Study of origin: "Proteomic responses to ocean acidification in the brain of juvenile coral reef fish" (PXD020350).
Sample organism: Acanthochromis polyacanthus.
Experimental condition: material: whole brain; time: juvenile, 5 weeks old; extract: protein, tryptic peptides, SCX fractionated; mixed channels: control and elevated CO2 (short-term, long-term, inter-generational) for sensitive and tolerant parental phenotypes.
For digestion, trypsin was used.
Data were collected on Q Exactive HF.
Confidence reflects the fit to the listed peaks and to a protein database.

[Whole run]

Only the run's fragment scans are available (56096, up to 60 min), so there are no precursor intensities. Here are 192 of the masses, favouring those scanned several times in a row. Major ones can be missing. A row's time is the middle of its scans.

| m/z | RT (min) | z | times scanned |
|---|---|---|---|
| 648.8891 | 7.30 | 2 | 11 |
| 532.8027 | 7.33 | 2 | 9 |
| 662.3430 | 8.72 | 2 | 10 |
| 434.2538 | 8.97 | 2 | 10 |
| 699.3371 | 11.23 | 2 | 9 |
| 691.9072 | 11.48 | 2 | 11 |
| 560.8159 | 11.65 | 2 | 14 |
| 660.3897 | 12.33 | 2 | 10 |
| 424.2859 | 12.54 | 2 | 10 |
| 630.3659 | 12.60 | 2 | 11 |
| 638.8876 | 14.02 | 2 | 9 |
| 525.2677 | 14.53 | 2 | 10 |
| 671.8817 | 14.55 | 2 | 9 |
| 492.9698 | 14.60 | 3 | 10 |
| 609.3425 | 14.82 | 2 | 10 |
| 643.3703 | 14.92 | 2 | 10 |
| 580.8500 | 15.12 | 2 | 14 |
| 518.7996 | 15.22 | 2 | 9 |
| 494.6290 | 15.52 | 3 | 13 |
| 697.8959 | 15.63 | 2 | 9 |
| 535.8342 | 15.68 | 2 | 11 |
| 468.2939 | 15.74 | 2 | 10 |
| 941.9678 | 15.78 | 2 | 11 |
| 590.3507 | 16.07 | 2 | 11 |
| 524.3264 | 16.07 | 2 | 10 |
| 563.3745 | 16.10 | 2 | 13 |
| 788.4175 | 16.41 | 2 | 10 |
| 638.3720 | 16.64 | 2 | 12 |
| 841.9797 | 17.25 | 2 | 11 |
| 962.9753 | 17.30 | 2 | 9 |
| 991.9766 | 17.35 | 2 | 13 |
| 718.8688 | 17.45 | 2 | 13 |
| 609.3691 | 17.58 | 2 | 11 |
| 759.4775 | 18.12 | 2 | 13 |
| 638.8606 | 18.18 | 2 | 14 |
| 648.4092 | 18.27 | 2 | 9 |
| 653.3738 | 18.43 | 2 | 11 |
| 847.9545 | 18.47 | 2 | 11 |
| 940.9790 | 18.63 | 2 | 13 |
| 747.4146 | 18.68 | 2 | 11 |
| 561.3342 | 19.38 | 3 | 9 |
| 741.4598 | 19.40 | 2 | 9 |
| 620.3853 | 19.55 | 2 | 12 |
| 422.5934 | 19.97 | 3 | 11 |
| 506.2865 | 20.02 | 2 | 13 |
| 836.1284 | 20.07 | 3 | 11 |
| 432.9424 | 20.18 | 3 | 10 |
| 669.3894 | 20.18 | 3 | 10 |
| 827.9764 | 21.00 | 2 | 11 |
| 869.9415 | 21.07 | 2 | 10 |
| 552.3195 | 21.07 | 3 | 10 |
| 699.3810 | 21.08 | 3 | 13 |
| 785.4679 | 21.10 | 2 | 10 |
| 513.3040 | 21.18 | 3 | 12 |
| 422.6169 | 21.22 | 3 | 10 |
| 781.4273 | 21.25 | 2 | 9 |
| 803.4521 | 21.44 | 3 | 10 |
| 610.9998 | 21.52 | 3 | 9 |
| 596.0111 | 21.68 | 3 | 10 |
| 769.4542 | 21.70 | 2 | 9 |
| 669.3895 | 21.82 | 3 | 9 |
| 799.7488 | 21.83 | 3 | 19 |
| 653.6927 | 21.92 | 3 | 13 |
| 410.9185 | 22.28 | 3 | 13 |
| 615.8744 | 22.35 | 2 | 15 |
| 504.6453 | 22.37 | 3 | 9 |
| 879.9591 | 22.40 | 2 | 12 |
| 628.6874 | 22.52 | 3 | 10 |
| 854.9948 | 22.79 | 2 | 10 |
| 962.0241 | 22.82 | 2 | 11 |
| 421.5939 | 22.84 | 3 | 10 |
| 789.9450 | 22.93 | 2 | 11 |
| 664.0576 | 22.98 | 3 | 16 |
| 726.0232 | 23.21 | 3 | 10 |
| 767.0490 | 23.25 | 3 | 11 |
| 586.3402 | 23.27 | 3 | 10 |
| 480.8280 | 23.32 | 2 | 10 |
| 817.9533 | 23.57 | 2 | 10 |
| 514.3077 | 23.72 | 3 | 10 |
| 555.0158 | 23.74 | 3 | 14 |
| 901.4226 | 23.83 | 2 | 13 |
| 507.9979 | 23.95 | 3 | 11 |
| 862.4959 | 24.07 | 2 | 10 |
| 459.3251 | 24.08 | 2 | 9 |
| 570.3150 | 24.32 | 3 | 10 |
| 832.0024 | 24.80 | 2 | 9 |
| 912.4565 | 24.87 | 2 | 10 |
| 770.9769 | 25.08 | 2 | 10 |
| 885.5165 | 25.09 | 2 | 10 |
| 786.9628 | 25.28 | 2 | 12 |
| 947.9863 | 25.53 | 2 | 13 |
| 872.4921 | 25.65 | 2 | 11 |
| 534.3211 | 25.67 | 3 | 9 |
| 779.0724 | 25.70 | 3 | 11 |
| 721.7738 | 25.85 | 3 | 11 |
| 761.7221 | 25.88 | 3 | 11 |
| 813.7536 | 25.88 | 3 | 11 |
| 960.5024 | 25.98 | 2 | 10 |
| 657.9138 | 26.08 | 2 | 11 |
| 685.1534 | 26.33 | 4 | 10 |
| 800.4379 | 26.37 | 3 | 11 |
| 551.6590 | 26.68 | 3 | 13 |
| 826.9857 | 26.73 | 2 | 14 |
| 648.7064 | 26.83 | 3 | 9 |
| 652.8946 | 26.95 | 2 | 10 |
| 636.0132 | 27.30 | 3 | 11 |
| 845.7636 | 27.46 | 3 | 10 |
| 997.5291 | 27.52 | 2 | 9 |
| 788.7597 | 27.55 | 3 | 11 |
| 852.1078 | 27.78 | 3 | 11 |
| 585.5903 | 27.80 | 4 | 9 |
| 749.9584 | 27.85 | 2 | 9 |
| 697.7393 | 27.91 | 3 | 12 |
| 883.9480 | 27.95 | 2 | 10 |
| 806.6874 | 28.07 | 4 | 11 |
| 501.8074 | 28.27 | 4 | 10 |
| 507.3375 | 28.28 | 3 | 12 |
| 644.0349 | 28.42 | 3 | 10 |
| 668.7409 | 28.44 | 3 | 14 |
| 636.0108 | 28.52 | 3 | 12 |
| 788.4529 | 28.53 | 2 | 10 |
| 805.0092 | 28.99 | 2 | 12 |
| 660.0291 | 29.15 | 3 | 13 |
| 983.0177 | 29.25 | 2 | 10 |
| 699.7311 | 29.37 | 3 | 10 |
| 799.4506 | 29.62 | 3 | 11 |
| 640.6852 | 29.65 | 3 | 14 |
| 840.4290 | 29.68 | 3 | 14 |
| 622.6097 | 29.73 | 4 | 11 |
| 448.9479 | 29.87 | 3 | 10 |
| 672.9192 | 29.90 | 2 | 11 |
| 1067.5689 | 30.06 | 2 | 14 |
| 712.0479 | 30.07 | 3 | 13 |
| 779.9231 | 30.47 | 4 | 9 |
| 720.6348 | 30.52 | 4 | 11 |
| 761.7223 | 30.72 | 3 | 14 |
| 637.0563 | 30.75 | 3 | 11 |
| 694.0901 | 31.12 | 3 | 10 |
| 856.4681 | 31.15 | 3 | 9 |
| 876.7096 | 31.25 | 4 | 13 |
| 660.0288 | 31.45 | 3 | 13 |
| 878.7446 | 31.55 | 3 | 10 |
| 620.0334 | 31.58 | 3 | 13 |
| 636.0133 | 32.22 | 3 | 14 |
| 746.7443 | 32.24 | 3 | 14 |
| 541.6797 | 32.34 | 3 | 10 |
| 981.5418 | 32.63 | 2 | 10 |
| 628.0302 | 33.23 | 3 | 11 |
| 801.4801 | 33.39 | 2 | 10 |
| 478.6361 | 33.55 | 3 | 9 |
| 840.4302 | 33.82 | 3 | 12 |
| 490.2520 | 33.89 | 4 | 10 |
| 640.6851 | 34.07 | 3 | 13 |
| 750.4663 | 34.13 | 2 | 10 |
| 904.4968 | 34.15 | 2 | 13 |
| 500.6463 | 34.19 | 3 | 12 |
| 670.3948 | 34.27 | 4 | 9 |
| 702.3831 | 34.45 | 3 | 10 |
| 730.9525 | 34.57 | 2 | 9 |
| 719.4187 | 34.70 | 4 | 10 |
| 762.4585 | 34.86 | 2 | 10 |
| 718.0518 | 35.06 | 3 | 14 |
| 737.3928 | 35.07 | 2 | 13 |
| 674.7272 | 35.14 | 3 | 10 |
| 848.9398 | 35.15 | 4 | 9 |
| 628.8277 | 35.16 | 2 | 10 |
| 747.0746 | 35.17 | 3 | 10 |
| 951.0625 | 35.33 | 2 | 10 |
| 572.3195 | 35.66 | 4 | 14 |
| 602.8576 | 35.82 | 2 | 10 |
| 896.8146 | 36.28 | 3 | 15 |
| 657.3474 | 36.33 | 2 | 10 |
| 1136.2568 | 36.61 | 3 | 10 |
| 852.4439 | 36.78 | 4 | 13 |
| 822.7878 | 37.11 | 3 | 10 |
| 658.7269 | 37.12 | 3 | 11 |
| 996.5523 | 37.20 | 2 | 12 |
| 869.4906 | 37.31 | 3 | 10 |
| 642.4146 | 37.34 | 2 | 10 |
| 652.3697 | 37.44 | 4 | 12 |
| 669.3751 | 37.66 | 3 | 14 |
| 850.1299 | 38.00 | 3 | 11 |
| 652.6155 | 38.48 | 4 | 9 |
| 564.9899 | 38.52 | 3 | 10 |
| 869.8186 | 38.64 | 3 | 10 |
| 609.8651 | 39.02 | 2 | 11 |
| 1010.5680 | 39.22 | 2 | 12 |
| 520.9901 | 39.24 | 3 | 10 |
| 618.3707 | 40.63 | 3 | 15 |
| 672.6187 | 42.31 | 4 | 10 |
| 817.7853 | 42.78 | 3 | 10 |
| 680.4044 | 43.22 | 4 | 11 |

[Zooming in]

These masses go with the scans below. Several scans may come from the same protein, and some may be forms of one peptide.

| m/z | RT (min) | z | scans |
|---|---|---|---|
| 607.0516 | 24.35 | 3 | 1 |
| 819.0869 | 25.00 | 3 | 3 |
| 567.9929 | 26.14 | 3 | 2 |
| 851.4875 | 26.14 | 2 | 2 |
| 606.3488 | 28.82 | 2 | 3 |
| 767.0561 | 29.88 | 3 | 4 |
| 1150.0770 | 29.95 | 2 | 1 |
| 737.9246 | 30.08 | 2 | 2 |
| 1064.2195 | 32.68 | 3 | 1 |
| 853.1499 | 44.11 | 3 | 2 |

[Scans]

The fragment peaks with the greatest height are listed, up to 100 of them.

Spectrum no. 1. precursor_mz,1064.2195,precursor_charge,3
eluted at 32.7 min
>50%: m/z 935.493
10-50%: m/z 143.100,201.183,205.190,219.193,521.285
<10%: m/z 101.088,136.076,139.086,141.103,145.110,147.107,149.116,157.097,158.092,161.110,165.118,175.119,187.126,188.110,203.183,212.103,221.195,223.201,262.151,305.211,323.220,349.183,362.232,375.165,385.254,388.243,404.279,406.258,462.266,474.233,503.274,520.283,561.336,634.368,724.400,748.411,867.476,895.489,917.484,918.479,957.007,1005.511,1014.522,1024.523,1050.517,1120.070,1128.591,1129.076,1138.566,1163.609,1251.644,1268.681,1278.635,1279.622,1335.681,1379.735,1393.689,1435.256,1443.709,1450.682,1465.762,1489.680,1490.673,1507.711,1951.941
Potential peptides: {"[+304.2054]-TDLNFENLK[+304.2054]GGDDLDPNYVLSSR": "99%"}
Source protein: creatine kinase (CKM, A0A3Q1F493)
Ion assignments: 136.076: immonium Y | 158.092: y1-NH3 | 175.119: y1 | 212.103: internal PN | 262.151: y2 | 305.211: whole tag | 349.183: y3 | 375.165: internal PNY | 406.258: b1 | 462.266: y4 | 474.233: internal PNYV | 503.274: b2-H2O | 521.285: b2 | 561.336: y5 | 634.368: b3 | 724.400: y6 | 748.411: b4 | 895.489: b5 | 917.484: y8-H2O | 918.479: y8-NH3 | 935.493: y8 | 957.007: b12^2+ | 1005.511: b13-H2O^2+ | 1014.522: b13^2+ | 1024.523: b6 | 1050.517: y9 | 1120.070: b15-NH3^2+ | 1128.591: b15^2+ | 1138.566: b7 | 1163.609: y10 | 1251.644: b8 | 1278.635: y11 | 1335.681: y21^2+ | 1450.682: y13 | 1489.680: y14-H2O | 1490.673: y14-NH3 | 1507.711: y14

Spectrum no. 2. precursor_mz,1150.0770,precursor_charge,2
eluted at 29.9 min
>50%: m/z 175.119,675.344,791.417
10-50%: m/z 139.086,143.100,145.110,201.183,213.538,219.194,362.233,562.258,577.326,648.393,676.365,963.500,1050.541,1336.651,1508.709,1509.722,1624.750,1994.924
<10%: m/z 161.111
Potential peptides: {"[+304.2054]-GTGGVDTASVGGVFDISNADR": "90%"}
Source protein: creatine kinase (CKM, A0A3Q1F493)
Ion assignments: 175.119: y1 | 362.233: b1 | 562.258: y5 | 577.326: b4 | 675.344: y6 | 791.417: b6 | 963.500: b8 | 1050.541: b9 | 1336.651: y13 | 1508.709: y15

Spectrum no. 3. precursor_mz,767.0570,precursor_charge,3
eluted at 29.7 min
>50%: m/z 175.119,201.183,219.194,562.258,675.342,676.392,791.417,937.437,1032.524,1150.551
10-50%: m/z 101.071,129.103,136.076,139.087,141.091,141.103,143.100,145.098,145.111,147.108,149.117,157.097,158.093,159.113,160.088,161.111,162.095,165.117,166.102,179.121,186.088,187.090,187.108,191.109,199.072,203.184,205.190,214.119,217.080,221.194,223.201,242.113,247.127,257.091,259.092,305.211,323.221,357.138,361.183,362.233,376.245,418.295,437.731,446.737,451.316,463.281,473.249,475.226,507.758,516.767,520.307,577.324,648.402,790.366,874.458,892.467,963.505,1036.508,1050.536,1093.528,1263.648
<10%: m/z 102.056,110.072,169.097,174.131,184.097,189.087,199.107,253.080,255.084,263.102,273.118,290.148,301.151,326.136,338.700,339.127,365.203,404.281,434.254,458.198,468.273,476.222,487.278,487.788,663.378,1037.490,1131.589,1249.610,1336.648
The same neutral mass as scan 2, at another charge and at about the same time. The peaks in common include that scan's b4, b6, b8, b9, y1, y5, y6 and y13.
Potential peptides: {"[+304.2054]-GTGGVDTASVGGVFDISNADR": "99%"}
Source protein: creatine kinase (CKM, A0A3Q1F493)
Ion assignments: 129.103: internal GV-CO | 157.097: internal GV | 158.093: y1-NH3 | 159.113: internal SV-CO | 169.097: internal SV-H2O | 175.119: y1 | 186.088: internal NA | 187.108: internal SV | 189.087: internal DT-CO | 199.072: internal DT-H2O | 214.119: internal GGV | 217.080: internal DT | 263.102: internal FD | 273.118: y2-NH3 | 290.148: y2 | 301.151: internal SVGG | 305.211: whole tag | 361.183: y3 | 362.233: b1 | 458.198: y4-NH3 | 463.281: b2 | 475.226: y4 | 520.307: b3 | 562.258: y5 | 577.324: b4 | 648.402: a5 | 675.342: y6 | 676.392: b5 | 790.366: y7 | 791.417: b6 | 874.458: b7-H2O | 892.467: b7 | 937.437: y8 | 963.505: b8 | 1032.524: b9-H2O | 1036.508: y9 | 1050.536: b9 | 1093.528: y10 | 1131.589: b10-H2O | 1150.551: y11 | 1249.610: y12 | 1263.648: b12 | 1336.648: y13

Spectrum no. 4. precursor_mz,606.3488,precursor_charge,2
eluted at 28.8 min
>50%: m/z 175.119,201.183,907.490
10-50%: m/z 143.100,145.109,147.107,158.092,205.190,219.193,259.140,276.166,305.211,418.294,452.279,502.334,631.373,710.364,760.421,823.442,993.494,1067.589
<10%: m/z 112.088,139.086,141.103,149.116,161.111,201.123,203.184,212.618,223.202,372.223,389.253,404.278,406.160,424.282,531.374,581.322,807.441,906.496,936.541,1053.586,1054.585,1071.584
Potential peptides: {"[+304.2054]-FEEILTR": "99%"}
Source protein: creatine kinase (CKM, A0A3Q1F493)
Ion assignments: 112.088: immonium R-NH3 | 158.092: y1-NH3 | 175.119: y1 | 259.140: y2-NH3 | 276.166: y2 | 305.211: whole tag | 372.223: y3-NH3 | 389.253: y3 | 424.282: a1 | 452.279: b1 | 502.334: y4 | 581.322: b2 | 631.373: y5 | 710.364: b3 | 760.421: y6 | 823.442: b4 | 936.541: b5

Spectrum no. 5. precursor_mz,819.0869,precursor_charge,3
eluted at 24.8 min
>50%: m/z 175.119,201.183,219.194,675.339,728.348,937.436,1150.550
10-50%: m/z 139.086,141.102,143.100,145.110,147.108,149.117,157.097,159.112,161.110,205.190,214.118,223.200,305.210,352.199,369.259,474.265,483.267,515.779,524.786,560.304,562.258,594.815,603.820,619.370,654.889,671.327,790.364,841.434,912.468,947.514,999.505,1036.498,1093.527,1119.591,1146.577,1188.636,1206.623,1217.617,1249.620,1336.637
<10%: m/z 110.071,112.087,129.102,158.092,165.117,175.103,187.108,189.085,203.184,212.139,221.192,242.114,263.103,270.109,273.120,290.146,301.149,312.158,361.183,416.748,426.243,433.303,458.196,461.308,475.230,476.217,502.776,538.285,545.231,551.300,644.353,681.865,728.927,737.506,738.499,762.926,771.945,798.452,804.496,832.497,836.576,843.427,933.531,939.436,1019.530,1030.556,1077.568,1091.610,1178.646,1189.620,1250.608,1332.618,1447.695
Compared with scan 3, this peptide measures about 156.09 Da heavier. Shared peaks include scan 3's y6, y7, y8, y9, y10, y11, y12 and y13. Moved by the same mass: scan 3's b5 to 832.497 (b6 here), b6 to 947.514 (b7 here), b8 to 1119.591 (b9 here), b9 to 1206.623 (b10 here).
Potential peptides: {"[+304.2054]-RGTGGVDTASVGGVFDISNADR": "99%"}
Source protein: creatine kinase (CKM, A0A3Q1F493)
Ion assignments: 112.087: immonium R-NH3 | 129.102: internal GV-CO | 157.097: internal GV | 158.092: y1-NH3 | 159.112: internal SV-CO | 175.119: y1 | 187.108: internal SV | 214.118: internal GGV | 263.103: internal FD | 273.120: y2-NH3 | 290.146: y2 | 301.149: internal SVGG | 305.210: whole tag | 361.183: y3 | 416.748: b6^2+ | 458.196: y4-NH3 | 461.308: b1 | 474.265: b7^2+ | 475.230: y4 | 515.779: b8-H2O^2+ | 524.786: b8^2+ | 545.231: y5-NH3 | 551.300: b9-H2O^2+ | 560.304: b9^2+ | 562.258: y5 | 594.815: b10-H2O^2+ | 603.820: b10^2+ | 644.353: b11-H2O^2+ | 675.339: y6 | 681.865: b12^2+ | 790.364: y7 | 804.496: a6 | 832.497: b6 | 937.436: y8 | 947.514: b7 | 1030.556: b8-H2O | 1036.498: y9 | 1091.610: a9 | 1093.527: y10 | 1119.591: b9 | 1150.550: y11 | 1178.646: a10 | 1188.636: b10-H2O | 1189.620: b10-NH3 | 1206.623: b10 | 1249.620: y12 | 1336.637: y13

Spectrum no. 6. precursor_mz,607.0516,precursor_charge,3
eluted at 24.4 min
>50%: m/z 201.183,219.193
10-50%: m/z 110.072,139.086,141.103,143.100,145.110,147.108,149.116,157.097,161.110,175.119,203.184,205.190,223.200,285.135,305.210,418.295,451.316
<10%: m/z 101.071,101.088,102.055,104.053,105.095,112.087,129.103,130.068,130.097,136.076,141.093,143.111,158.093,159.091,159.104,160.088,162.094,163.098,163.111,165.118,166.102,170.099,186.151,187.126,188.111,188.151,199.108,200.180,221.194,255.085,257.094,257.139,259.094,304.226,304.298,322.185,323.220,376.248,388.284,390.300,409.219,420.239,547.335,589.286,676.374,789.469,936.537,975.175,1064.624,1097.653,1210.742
Potential peptides: {"[+304.2054]-IEEIFK[+304.2054]K[+304.2054]": "40%", "[+304.2054]-IEELFK[+304.2054]K[+304.2054]": "40%"}
Source protein: creatine kinase (CKM, A0A3Q1F493)
Ion assignments under the best match: 102.055: immonium E | 305.210: whole tag | 390.300: a1 | 418.295: b1 | 451.316: y1 | 547.335: b2 | 676.374: b3 | 789.469: b4 | 936.537: b5

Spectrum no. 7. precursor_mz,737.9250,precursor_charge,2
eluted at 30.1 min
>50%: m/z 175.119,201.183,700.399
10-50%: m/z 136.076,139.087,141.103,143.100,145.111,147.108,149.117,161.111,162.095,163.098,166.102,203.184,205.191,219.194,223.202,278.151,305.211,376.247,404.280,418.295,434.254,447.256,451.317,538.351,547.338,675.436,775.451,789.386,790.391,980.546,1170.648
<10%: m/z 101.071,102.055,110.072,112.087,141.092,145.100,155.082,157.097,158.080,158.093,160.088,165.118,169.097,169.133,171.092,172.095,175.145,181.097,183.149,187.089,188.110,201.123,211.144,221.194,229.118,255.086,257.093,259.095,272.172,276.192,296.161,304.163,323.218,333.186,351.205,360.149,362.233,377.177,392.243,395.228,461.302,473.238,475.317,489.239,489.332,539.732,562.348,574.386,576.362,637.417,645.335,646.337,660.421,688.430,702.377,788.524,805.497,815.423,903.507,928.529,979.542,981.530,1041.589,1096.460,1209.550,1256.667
Potential peptides: {"[+304.2054]-ELLDPIISDR": "99%"}
Source protein: creatine kinase (CKM, A0A3Q1F493)
Ion assignments: 102.055: immonium E | 112.087: immonium R-NH3 | 158.093: y1-NH3 | 175.119: y1 | 305.211: whole tag | 360.149: y3-NH3 | 377.177: y3 | 434.254: b1 | 473.238: y4-NH3 | 547.338: b2 | 660.421: b3 | 700.399: y6 | 775.451: b4 | 815.423: y7 | 1041.589: y9

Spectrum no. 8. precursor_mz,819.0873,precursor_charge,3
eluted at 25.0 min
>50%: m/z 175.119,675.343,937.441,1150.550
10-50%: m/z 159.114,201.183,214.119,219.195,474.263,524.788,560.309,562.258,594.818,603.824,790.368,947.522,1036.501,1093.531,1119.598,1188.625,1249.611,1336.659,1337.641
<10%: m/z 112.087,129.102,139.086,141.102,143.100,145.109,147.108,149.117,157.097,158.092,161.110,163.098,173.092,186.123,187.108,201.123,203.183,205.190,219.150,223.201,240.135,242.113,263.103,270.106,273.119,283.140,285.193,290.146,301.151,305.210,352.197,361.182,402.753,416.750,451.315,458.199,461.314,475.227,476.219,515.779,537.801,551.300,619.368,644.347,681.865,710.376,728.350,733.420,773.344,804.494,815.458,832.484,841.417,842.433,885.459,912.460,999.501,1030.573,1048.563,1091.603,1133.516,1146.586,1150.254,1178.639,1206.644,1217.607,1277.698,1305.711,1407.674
Same precursor as scan 5 and at about the same time. The peaks in common include that scan's y6, y7, y8, y9, y10, y11, y12 and y13.
Potential peptides: {"[+304.2054]-RGTGGVDTASVGGVFDISNADR": "99%"}
Source protein: creatine kinase (CKM, A0A3Q1F493)
Ion assignments: 112.087: immonium R-NH3 | 129.102: internal GV-CO | 157.097: internal GV | 158.092: y1-NH3 | 159.114: internal SV-CO | 173.092: internal TA | 175.119: y1 | 187.108: internal SV | 201.123: internal IS | 214.119: internal GGV | 263.103: internal FD | 273.119: y2-NH3 | 290.146: y2 | 301.151: internal SVGG | 305.210: whole tag | 361.182: y3 | 416.750: b6^2+ | 458.199: y4-NH3 | 461.314: b1 | 474.263: b7^2+ | 475.227: y4 | 515.779: b8-H2O^2+ | 524.788: b8^2+ | 551.300: b9-H2O^2+ | 560.309: b9^2+ | 562.258: y5 | 594.818: b10-H2O^2+ | 603.824: b10^2+ | 644.347: b11-H2O^2+ | 675.343: y6 | 681.865: b12^2+ | 710.376: b13^2+ | 733.420: b5 | 773.344: y7-NH3 | 790.368: y7 | 804.494: a6 | 815.458: b6-NH3 | 832.484: b6 | 937.441: y8 | 947.522: b7 | 1030.573: b8-H2O | 1036.501: y9 | 1048.563: b8 | 1093.531: y10 | 1119.598: b9 | 1133.516: y11-NH3 | 1150.550: y11 | 1178.639: a10 | 1188.625: b10-H2O | 1206.644: b10 | 1249.611: y12 | 1305.711: b11 | 1336.659: y13 | 1407.674: y14

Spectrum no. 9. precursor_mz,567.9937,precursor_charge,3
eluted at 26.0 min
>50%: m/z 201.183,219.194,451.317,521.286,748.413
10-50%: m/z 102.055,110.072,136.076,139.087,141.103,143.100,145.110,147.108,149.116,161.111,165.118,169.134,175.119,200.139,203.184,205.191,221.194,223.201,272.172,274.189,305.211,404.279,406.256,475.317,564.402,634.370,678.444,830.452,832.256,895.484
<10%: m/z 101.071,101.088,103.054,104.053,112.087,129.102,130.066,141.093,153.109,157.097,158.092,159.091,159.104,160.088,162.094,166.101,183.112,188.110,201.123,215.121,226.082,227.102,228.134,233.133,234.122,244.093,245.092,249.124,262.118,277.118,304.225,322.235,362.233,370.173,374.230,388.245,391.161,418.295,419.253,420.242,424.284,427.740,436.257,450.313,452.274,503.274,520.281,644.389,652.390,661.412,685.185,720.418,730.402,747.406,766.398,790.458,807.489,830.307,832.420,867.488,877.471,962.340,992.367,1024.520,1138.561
Relative to scan 1, this peptide measures about 1488.68 Da lighter. The peaks in common include that scan's b1, b2, b3, b4, b5, b6 and b7.
Potential peptides: {"[+304.2054]-TDLNFENLK[+304.2054]": "99%"}
Source protein: creatine kinase (CKM, A0A3Q1F493)
Ion assignments: 102.055: immonium E | 274.189: y2-NH3^2+ | 305.211: whole tag | 391.161: internal NFE | 406.256: b1 | 451.317: y1 | 503.274: b2-H2O | 521.286: b2 | 564.402: y2 | 634.370: b3 | 661.412: y3-NH3 | 678.444: y3 | 720.418: a4 | 730.402: b4-H2O | 748.413: b4 | 790.458: y4-NH3 | 807.489: y4 | 867.488: a5 | 877.471: b5-H2O | 895.484: b5 | 1024.520: b6 | 1138.561: b7

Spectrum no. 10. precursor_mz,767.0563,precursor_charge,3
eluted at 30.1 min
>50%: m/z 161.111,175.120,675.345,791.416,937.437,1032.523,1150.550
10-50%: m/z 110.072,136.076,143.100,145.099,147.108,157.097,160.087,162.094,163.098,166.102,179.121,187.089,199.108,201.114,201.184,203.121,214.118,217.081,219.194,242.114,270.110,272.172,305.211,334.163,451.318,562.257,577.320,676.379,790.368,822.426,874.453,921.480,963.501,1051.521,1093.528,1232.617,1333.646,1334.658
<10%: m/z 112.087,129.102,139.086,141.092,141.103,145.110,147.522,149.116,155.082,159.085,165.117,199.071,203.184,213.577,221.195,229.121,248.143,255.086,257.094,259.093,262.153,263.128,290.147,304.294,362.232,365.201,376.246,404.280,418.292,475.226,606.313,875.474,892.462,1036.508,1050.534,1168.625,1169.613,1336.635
Same precursor as scan 3 and at about the same time. Shared peaks include that scan's y5, y6, y7, y8, y9, y10, y11 and y13.
Potential peptides: {"[+304.2054]-GTGGVDTASVGGVFDISNADR": "99%"}
Source protein: creatine kinase (CKM, A0A3Q1F493)
Ion assignments: 112.087: immonium R-NH3 | 175.120: y1 | 214.118: internal GGV | 290.147: y2 | 305.211: whole tag | 362.232: b1 | 475.226: y4 | 562.257: y5 | 577.320: b4 | 675.345: y6 | 790.368: y7 | 791.416: b6 | 874.453: b7-H2O | 892.462: b7 | 937.437: y8 | 963.501: b8 | 1032.523: b9-H2O | 1036.508: y9 | 1050.534: b9 | 1093.528: y10 | 1150.550: y11 | 1336.635: y13

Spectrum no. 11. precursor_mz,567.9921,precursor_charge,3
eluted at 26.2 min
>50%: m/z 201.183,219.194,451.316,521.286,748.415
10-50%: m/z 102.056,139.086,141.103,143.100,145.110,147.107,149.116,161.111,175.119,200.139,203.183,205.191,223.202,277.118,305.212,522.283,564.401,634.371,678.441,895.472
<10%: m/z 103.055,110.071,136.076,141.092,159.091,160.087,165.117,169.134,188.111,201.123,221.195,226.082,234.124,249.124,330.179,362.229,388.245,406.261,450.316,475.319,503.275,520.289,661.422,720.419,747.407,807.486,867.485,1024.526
Same precursor as scan 9 and at about the same time. The peaks in common include that scan's b3, b4, b5, b6, y1, y2, y3 and y4.
Potential peptides: {"[+304.2054]-TDLNFENLK[+304.2054]": "99%"}
Source protein: creatine kinase (CKM, A0A3Q1F493)
Ion assignments: 102.056: immonium E | 249.124: internal FE-CO | 277.118: internal FE | 305.212: whole tag | 406.261: b1 | 451.316: y1 | 503.275: b2-H2O | 521.286: b2 | 564.401: y2 | 634.371: b3 | 661.422: y3-NH3 | 678.441: y3 | 720.419: a4 | 748.415: b4 | 807.486: y4 | 867.485: a5 | 895.472: b5 | 1024.526: b6

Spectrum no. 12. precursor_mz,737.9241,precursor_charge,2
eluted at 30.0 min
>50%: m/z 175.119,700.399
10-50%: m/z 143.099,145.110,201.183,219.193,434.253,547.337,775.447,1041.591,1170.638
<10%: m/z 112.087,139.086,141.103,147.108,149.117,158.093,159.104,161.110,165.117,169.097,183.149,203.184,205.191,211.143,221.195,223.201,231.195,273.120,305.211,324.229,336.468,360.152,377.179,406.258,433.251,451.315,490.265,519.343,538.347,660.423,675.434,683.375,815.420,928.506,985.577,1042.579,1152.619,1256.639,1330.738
The same precursor as scan 7 and at about the same time. Recurring here: that scan's b2, b3, b4, y1, y3, y6, y7 and y9.
Potential peptides: {"[+304.2054]-ELLDPIISDR": "99%"}
Source protein: creatine kinase (CKM, A0A3Q1F493)
Ion assignments: 112.087: immonium R-NH3 | 158.093: y1-NH3 | 175.119: y1 | 183.149: internal PI-CO | 211.143: internal PI | 273.120: y2-NH3 | 305.211: whole tag | 324.229: internal PII | 360.152: y3-NH3 | 377.179: y3 | 406.258: a1 | 434.253: b1 | 490.265: y4 | 519.343: a2 | 547.337: b2 | 660.423: b3 | 683.375: y6-NH3 | 700.399: y6 | 775.447: b4 | 815.420: y7 | 928.506: y8 | 985.577: b6 | 1041.591: y9

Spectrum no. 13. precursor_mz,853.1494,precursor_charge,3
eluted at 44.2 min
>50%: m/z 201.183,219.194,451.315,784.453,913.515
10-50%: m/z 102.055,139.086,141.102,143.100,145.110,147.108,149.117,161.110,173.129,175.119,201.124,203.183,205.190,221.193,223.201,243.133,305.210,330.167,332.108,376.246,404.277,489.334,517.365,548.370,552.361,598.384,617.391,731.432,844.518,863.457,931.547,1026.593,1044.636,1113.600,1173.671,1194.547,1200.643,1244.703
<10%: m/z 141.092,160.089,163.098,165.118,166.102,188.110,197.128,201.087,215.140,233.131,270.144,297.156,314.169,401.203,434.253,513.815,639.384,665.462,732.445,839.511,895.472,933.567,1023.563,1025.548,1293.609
Potential peptides: {"[+304.2054]-AIQNLSIEALSSLEGEFK[+304.2054]": "99%"}
Source protein: creatine kinase (CKM, A0A3Q1F493)
Ion assignments: 102.055: immonium E | 305.210: whole tag | 314.169: internal IEA | 330.167: internal SIE | 376.246: b1 | 401.203: internal SIEA | 451.315: y1 | 489.334: b2 | 598.384: y2 | 617.391: b3 | 731.432: b4 | 784.453: y4 | 844.518: b5 | 895.472: y5-H2O | 931.547: b6 | 1026.593: y6 | 1044.636: b7 | 1113.600: y7 | 1173.671: b8 | 1200.643: y8 | 1244.703: b9

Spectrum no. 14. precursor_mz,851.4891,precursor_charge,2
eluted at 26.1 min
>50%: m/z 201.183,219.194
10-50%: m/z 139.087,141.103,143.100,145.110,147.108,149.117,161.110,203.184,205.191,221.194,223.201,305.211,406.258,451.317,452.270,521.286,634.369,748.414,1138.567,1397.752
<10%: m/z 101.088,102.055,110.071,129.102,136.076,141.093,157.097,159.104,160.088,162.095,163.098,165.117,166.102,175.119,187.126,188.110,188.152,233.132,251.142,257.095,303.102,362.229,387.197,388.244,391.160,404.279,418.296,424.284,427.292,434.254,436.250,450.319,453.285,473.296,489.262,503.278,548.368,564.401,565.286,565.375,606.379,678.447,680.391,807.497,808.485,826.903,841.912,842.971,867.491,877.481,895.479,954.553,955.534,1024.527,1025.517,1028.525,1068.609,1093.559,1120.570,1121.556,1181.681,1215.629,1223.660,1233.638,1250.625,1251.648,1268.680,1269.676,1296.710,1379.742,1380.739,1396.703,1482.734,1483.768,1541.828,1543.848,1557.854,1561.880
The same neutral mass as scan 9, at another charge and at about the same time. Shared peaks include scan 9's b3, b4, b5, b6, b7, y1, y2 and y3.
Potential peptides: {"[+304.2054]-TDLNFENLK[+304.2054]": "90%"}
Source protein: creatine kinase (CKM, A0A3Q1F493)
Ion assignments: 102.055: immonium E | 305.211: whole tag | 391.160: internal NFE | 406.258: b1 | 451.317: y1 | 503.278: b2-H2O | 521.286: b2 | 564.401: y2 | 606.379: a3 | 634.369: b3 | 678.447: y3 | 748.414: b4 | 842.971: p-NH3^2+ | 867.491: a5 | 877.481: b5-H2O | 895.479: b5 | 954.553: y5 | 1024.527: b6 | 1068.609: y6 | 1138.567: b7 | 1181.681: y7 | 1223.660: a8 | 1233.638: b8-H2O | 1251.648: b8 | 1296.710: y8

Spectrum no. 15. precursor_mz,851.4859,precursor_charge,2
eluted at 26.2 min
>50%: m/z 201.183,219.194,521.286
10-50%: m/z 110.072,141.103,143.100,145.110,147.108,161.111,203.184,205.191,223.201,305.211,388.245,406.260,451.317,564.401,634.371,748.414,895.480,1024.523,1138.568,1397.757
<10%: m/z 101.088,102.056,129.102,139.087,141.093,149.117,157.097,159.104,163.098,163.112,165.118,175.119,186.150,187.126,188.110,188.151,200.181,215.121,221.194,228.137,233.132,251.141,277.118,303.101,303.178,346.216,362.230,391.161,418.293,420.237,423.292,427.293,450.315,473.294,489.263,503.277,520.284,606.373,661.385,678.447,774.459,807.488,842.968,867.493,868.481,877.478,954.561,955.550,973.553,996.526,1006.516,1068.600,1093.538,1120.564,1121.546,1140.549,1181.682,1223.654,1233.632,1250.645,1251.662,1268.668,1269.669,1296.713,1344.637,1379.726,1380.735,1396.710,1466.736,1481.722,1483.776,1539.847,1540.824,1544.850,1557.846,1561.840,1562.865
The same neutral mass as scan 9, at another charge and at about the same time. The peaks in common include scan 9's b4, b5, b6, b7, y1, y2, y3 and y4.
Potential peptides: {"[+304.2054]-TDLNFENLK[+304.2054]": "99%"}
Source protein: creatine kinase (CKM, A0A3Q1F493)
Ion assignments: 102.056: immonium E | 305.211: whole tag | 391.161: internal NFE | 406.260: b1 | 451.317: y1 | 503.277: b2-H2O | 521.286: b2 | 564.401: y2 | 606.373: a3 | 634.371: b3 | 678.447: y3 | 748.414: b4 | 807.488: y4 | 842.968: p-NH3^2+ | 867.493: a5 | 877.478: b5-H2O | 895.480: b5 | 954.561: y5 | 996.526: a6 | 1006.516: b6-H2O | 1024.523: b6 | 1068.600: y6 | 1120.564: b7-H2O | 1121.546: b7-NH3 | 1138.568: b7 | 1181.682: y7 | 1223.654: a8 | 1233.632: b8-H2O | 1251.662: b8 | 1296.713: y8

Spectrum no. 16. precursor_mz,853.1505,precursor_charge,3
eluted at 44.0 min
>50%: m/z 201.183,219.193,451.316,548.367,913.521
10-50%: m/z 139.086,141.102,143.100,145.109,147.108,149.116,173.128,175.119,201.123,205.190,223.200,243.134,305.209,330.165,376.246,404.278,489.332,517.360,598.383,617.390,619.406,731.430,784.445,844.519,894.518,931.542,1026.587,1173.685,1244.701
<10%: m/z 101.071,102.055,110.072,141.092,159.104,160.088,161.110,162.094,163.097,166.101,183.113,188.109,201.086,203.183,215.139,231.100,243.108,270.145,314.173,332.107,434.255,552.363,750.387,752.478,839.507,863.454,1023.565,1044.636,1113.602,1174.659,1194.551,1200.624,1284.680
Same precursor as scan 13 and at about the same time. The peaks in common include scan 13's b8, b9, y1, y2, y4, y6, y7 and y8.
Potential peptides: {"[+304.2054]-AIQNLSIEALSSLEGEFK[+304.2054]": "99%"}
Source protein: creatine kinase (CKM, A0A3Q1F493)
Ion assignments: 101.071: immonium Q | 102.055: immonium E | 305.209: whole tag | 330.165: internal SIE | 376.246: b1 | 451.316: y1 | 489.332: b2 | 598.383: y2 | 617.390: b3 | 731.430: b4 | 784.445: y4 | 844.519: b5 | 913.521: b6-H2O | 931.542: b6 | 1026.587: y6 | 1044.636: b7 | 1113.602: y7 | 1173.685: b8 | 1200.624: y8 | 1244.701: b9

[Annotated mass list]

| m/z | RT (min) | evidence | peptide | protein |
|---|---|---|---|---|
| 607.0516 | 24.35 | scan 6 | [+304.2054]-IEEIFK[+304.2054]K[+304.2054] (I or L uncertain) | CKM |
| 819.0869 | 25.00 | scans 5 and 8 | [+304.2054]-RGTGGVDTASVGGVFDISNADR | CKM |
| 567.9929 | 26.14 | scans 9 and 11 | [+304.2054]-TDLNFENLK[+304.2054] | CKM |
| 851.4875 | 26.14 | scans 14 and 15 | [+304.2054]-TDLNFENLK[+304.2054] | CKM |
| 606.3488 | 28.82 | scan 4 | [+304.2054]-FEEILTR | CKM |
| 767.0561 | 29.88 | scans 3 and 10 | [+304.2054]-GTGGVDTASVGGVFDISNADR | CKM |
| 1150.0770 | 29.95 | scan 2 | [+304.2054]-GTGGVDTASVGGVFDISNADR | CKM |
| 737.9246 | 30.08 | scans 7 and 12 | [+304.2054]-ELLDPIISDR | CKM |
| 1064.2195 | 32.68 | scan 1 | [+304.2054]-TDLNFENLK[+304.2054]GGDDLDPNYVLSSR | CKM |
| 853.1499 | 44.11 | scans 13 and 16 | [+304.2054]-AIQNLSIEALSSLEGEFK[+304.2054] | CKM |

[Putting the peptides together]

- Scans 1, 2, 3, 4, 5, 6, 7, 8, 9, 10, 11, 12, 13, 14, 15 and 16: 8 peptides of creatine kinase (CKM, A0A3Q1F493). These scans cover residues 124-133, 145-167, 190-207, 297-303, 345-351 and 357-378 of its 418 residues.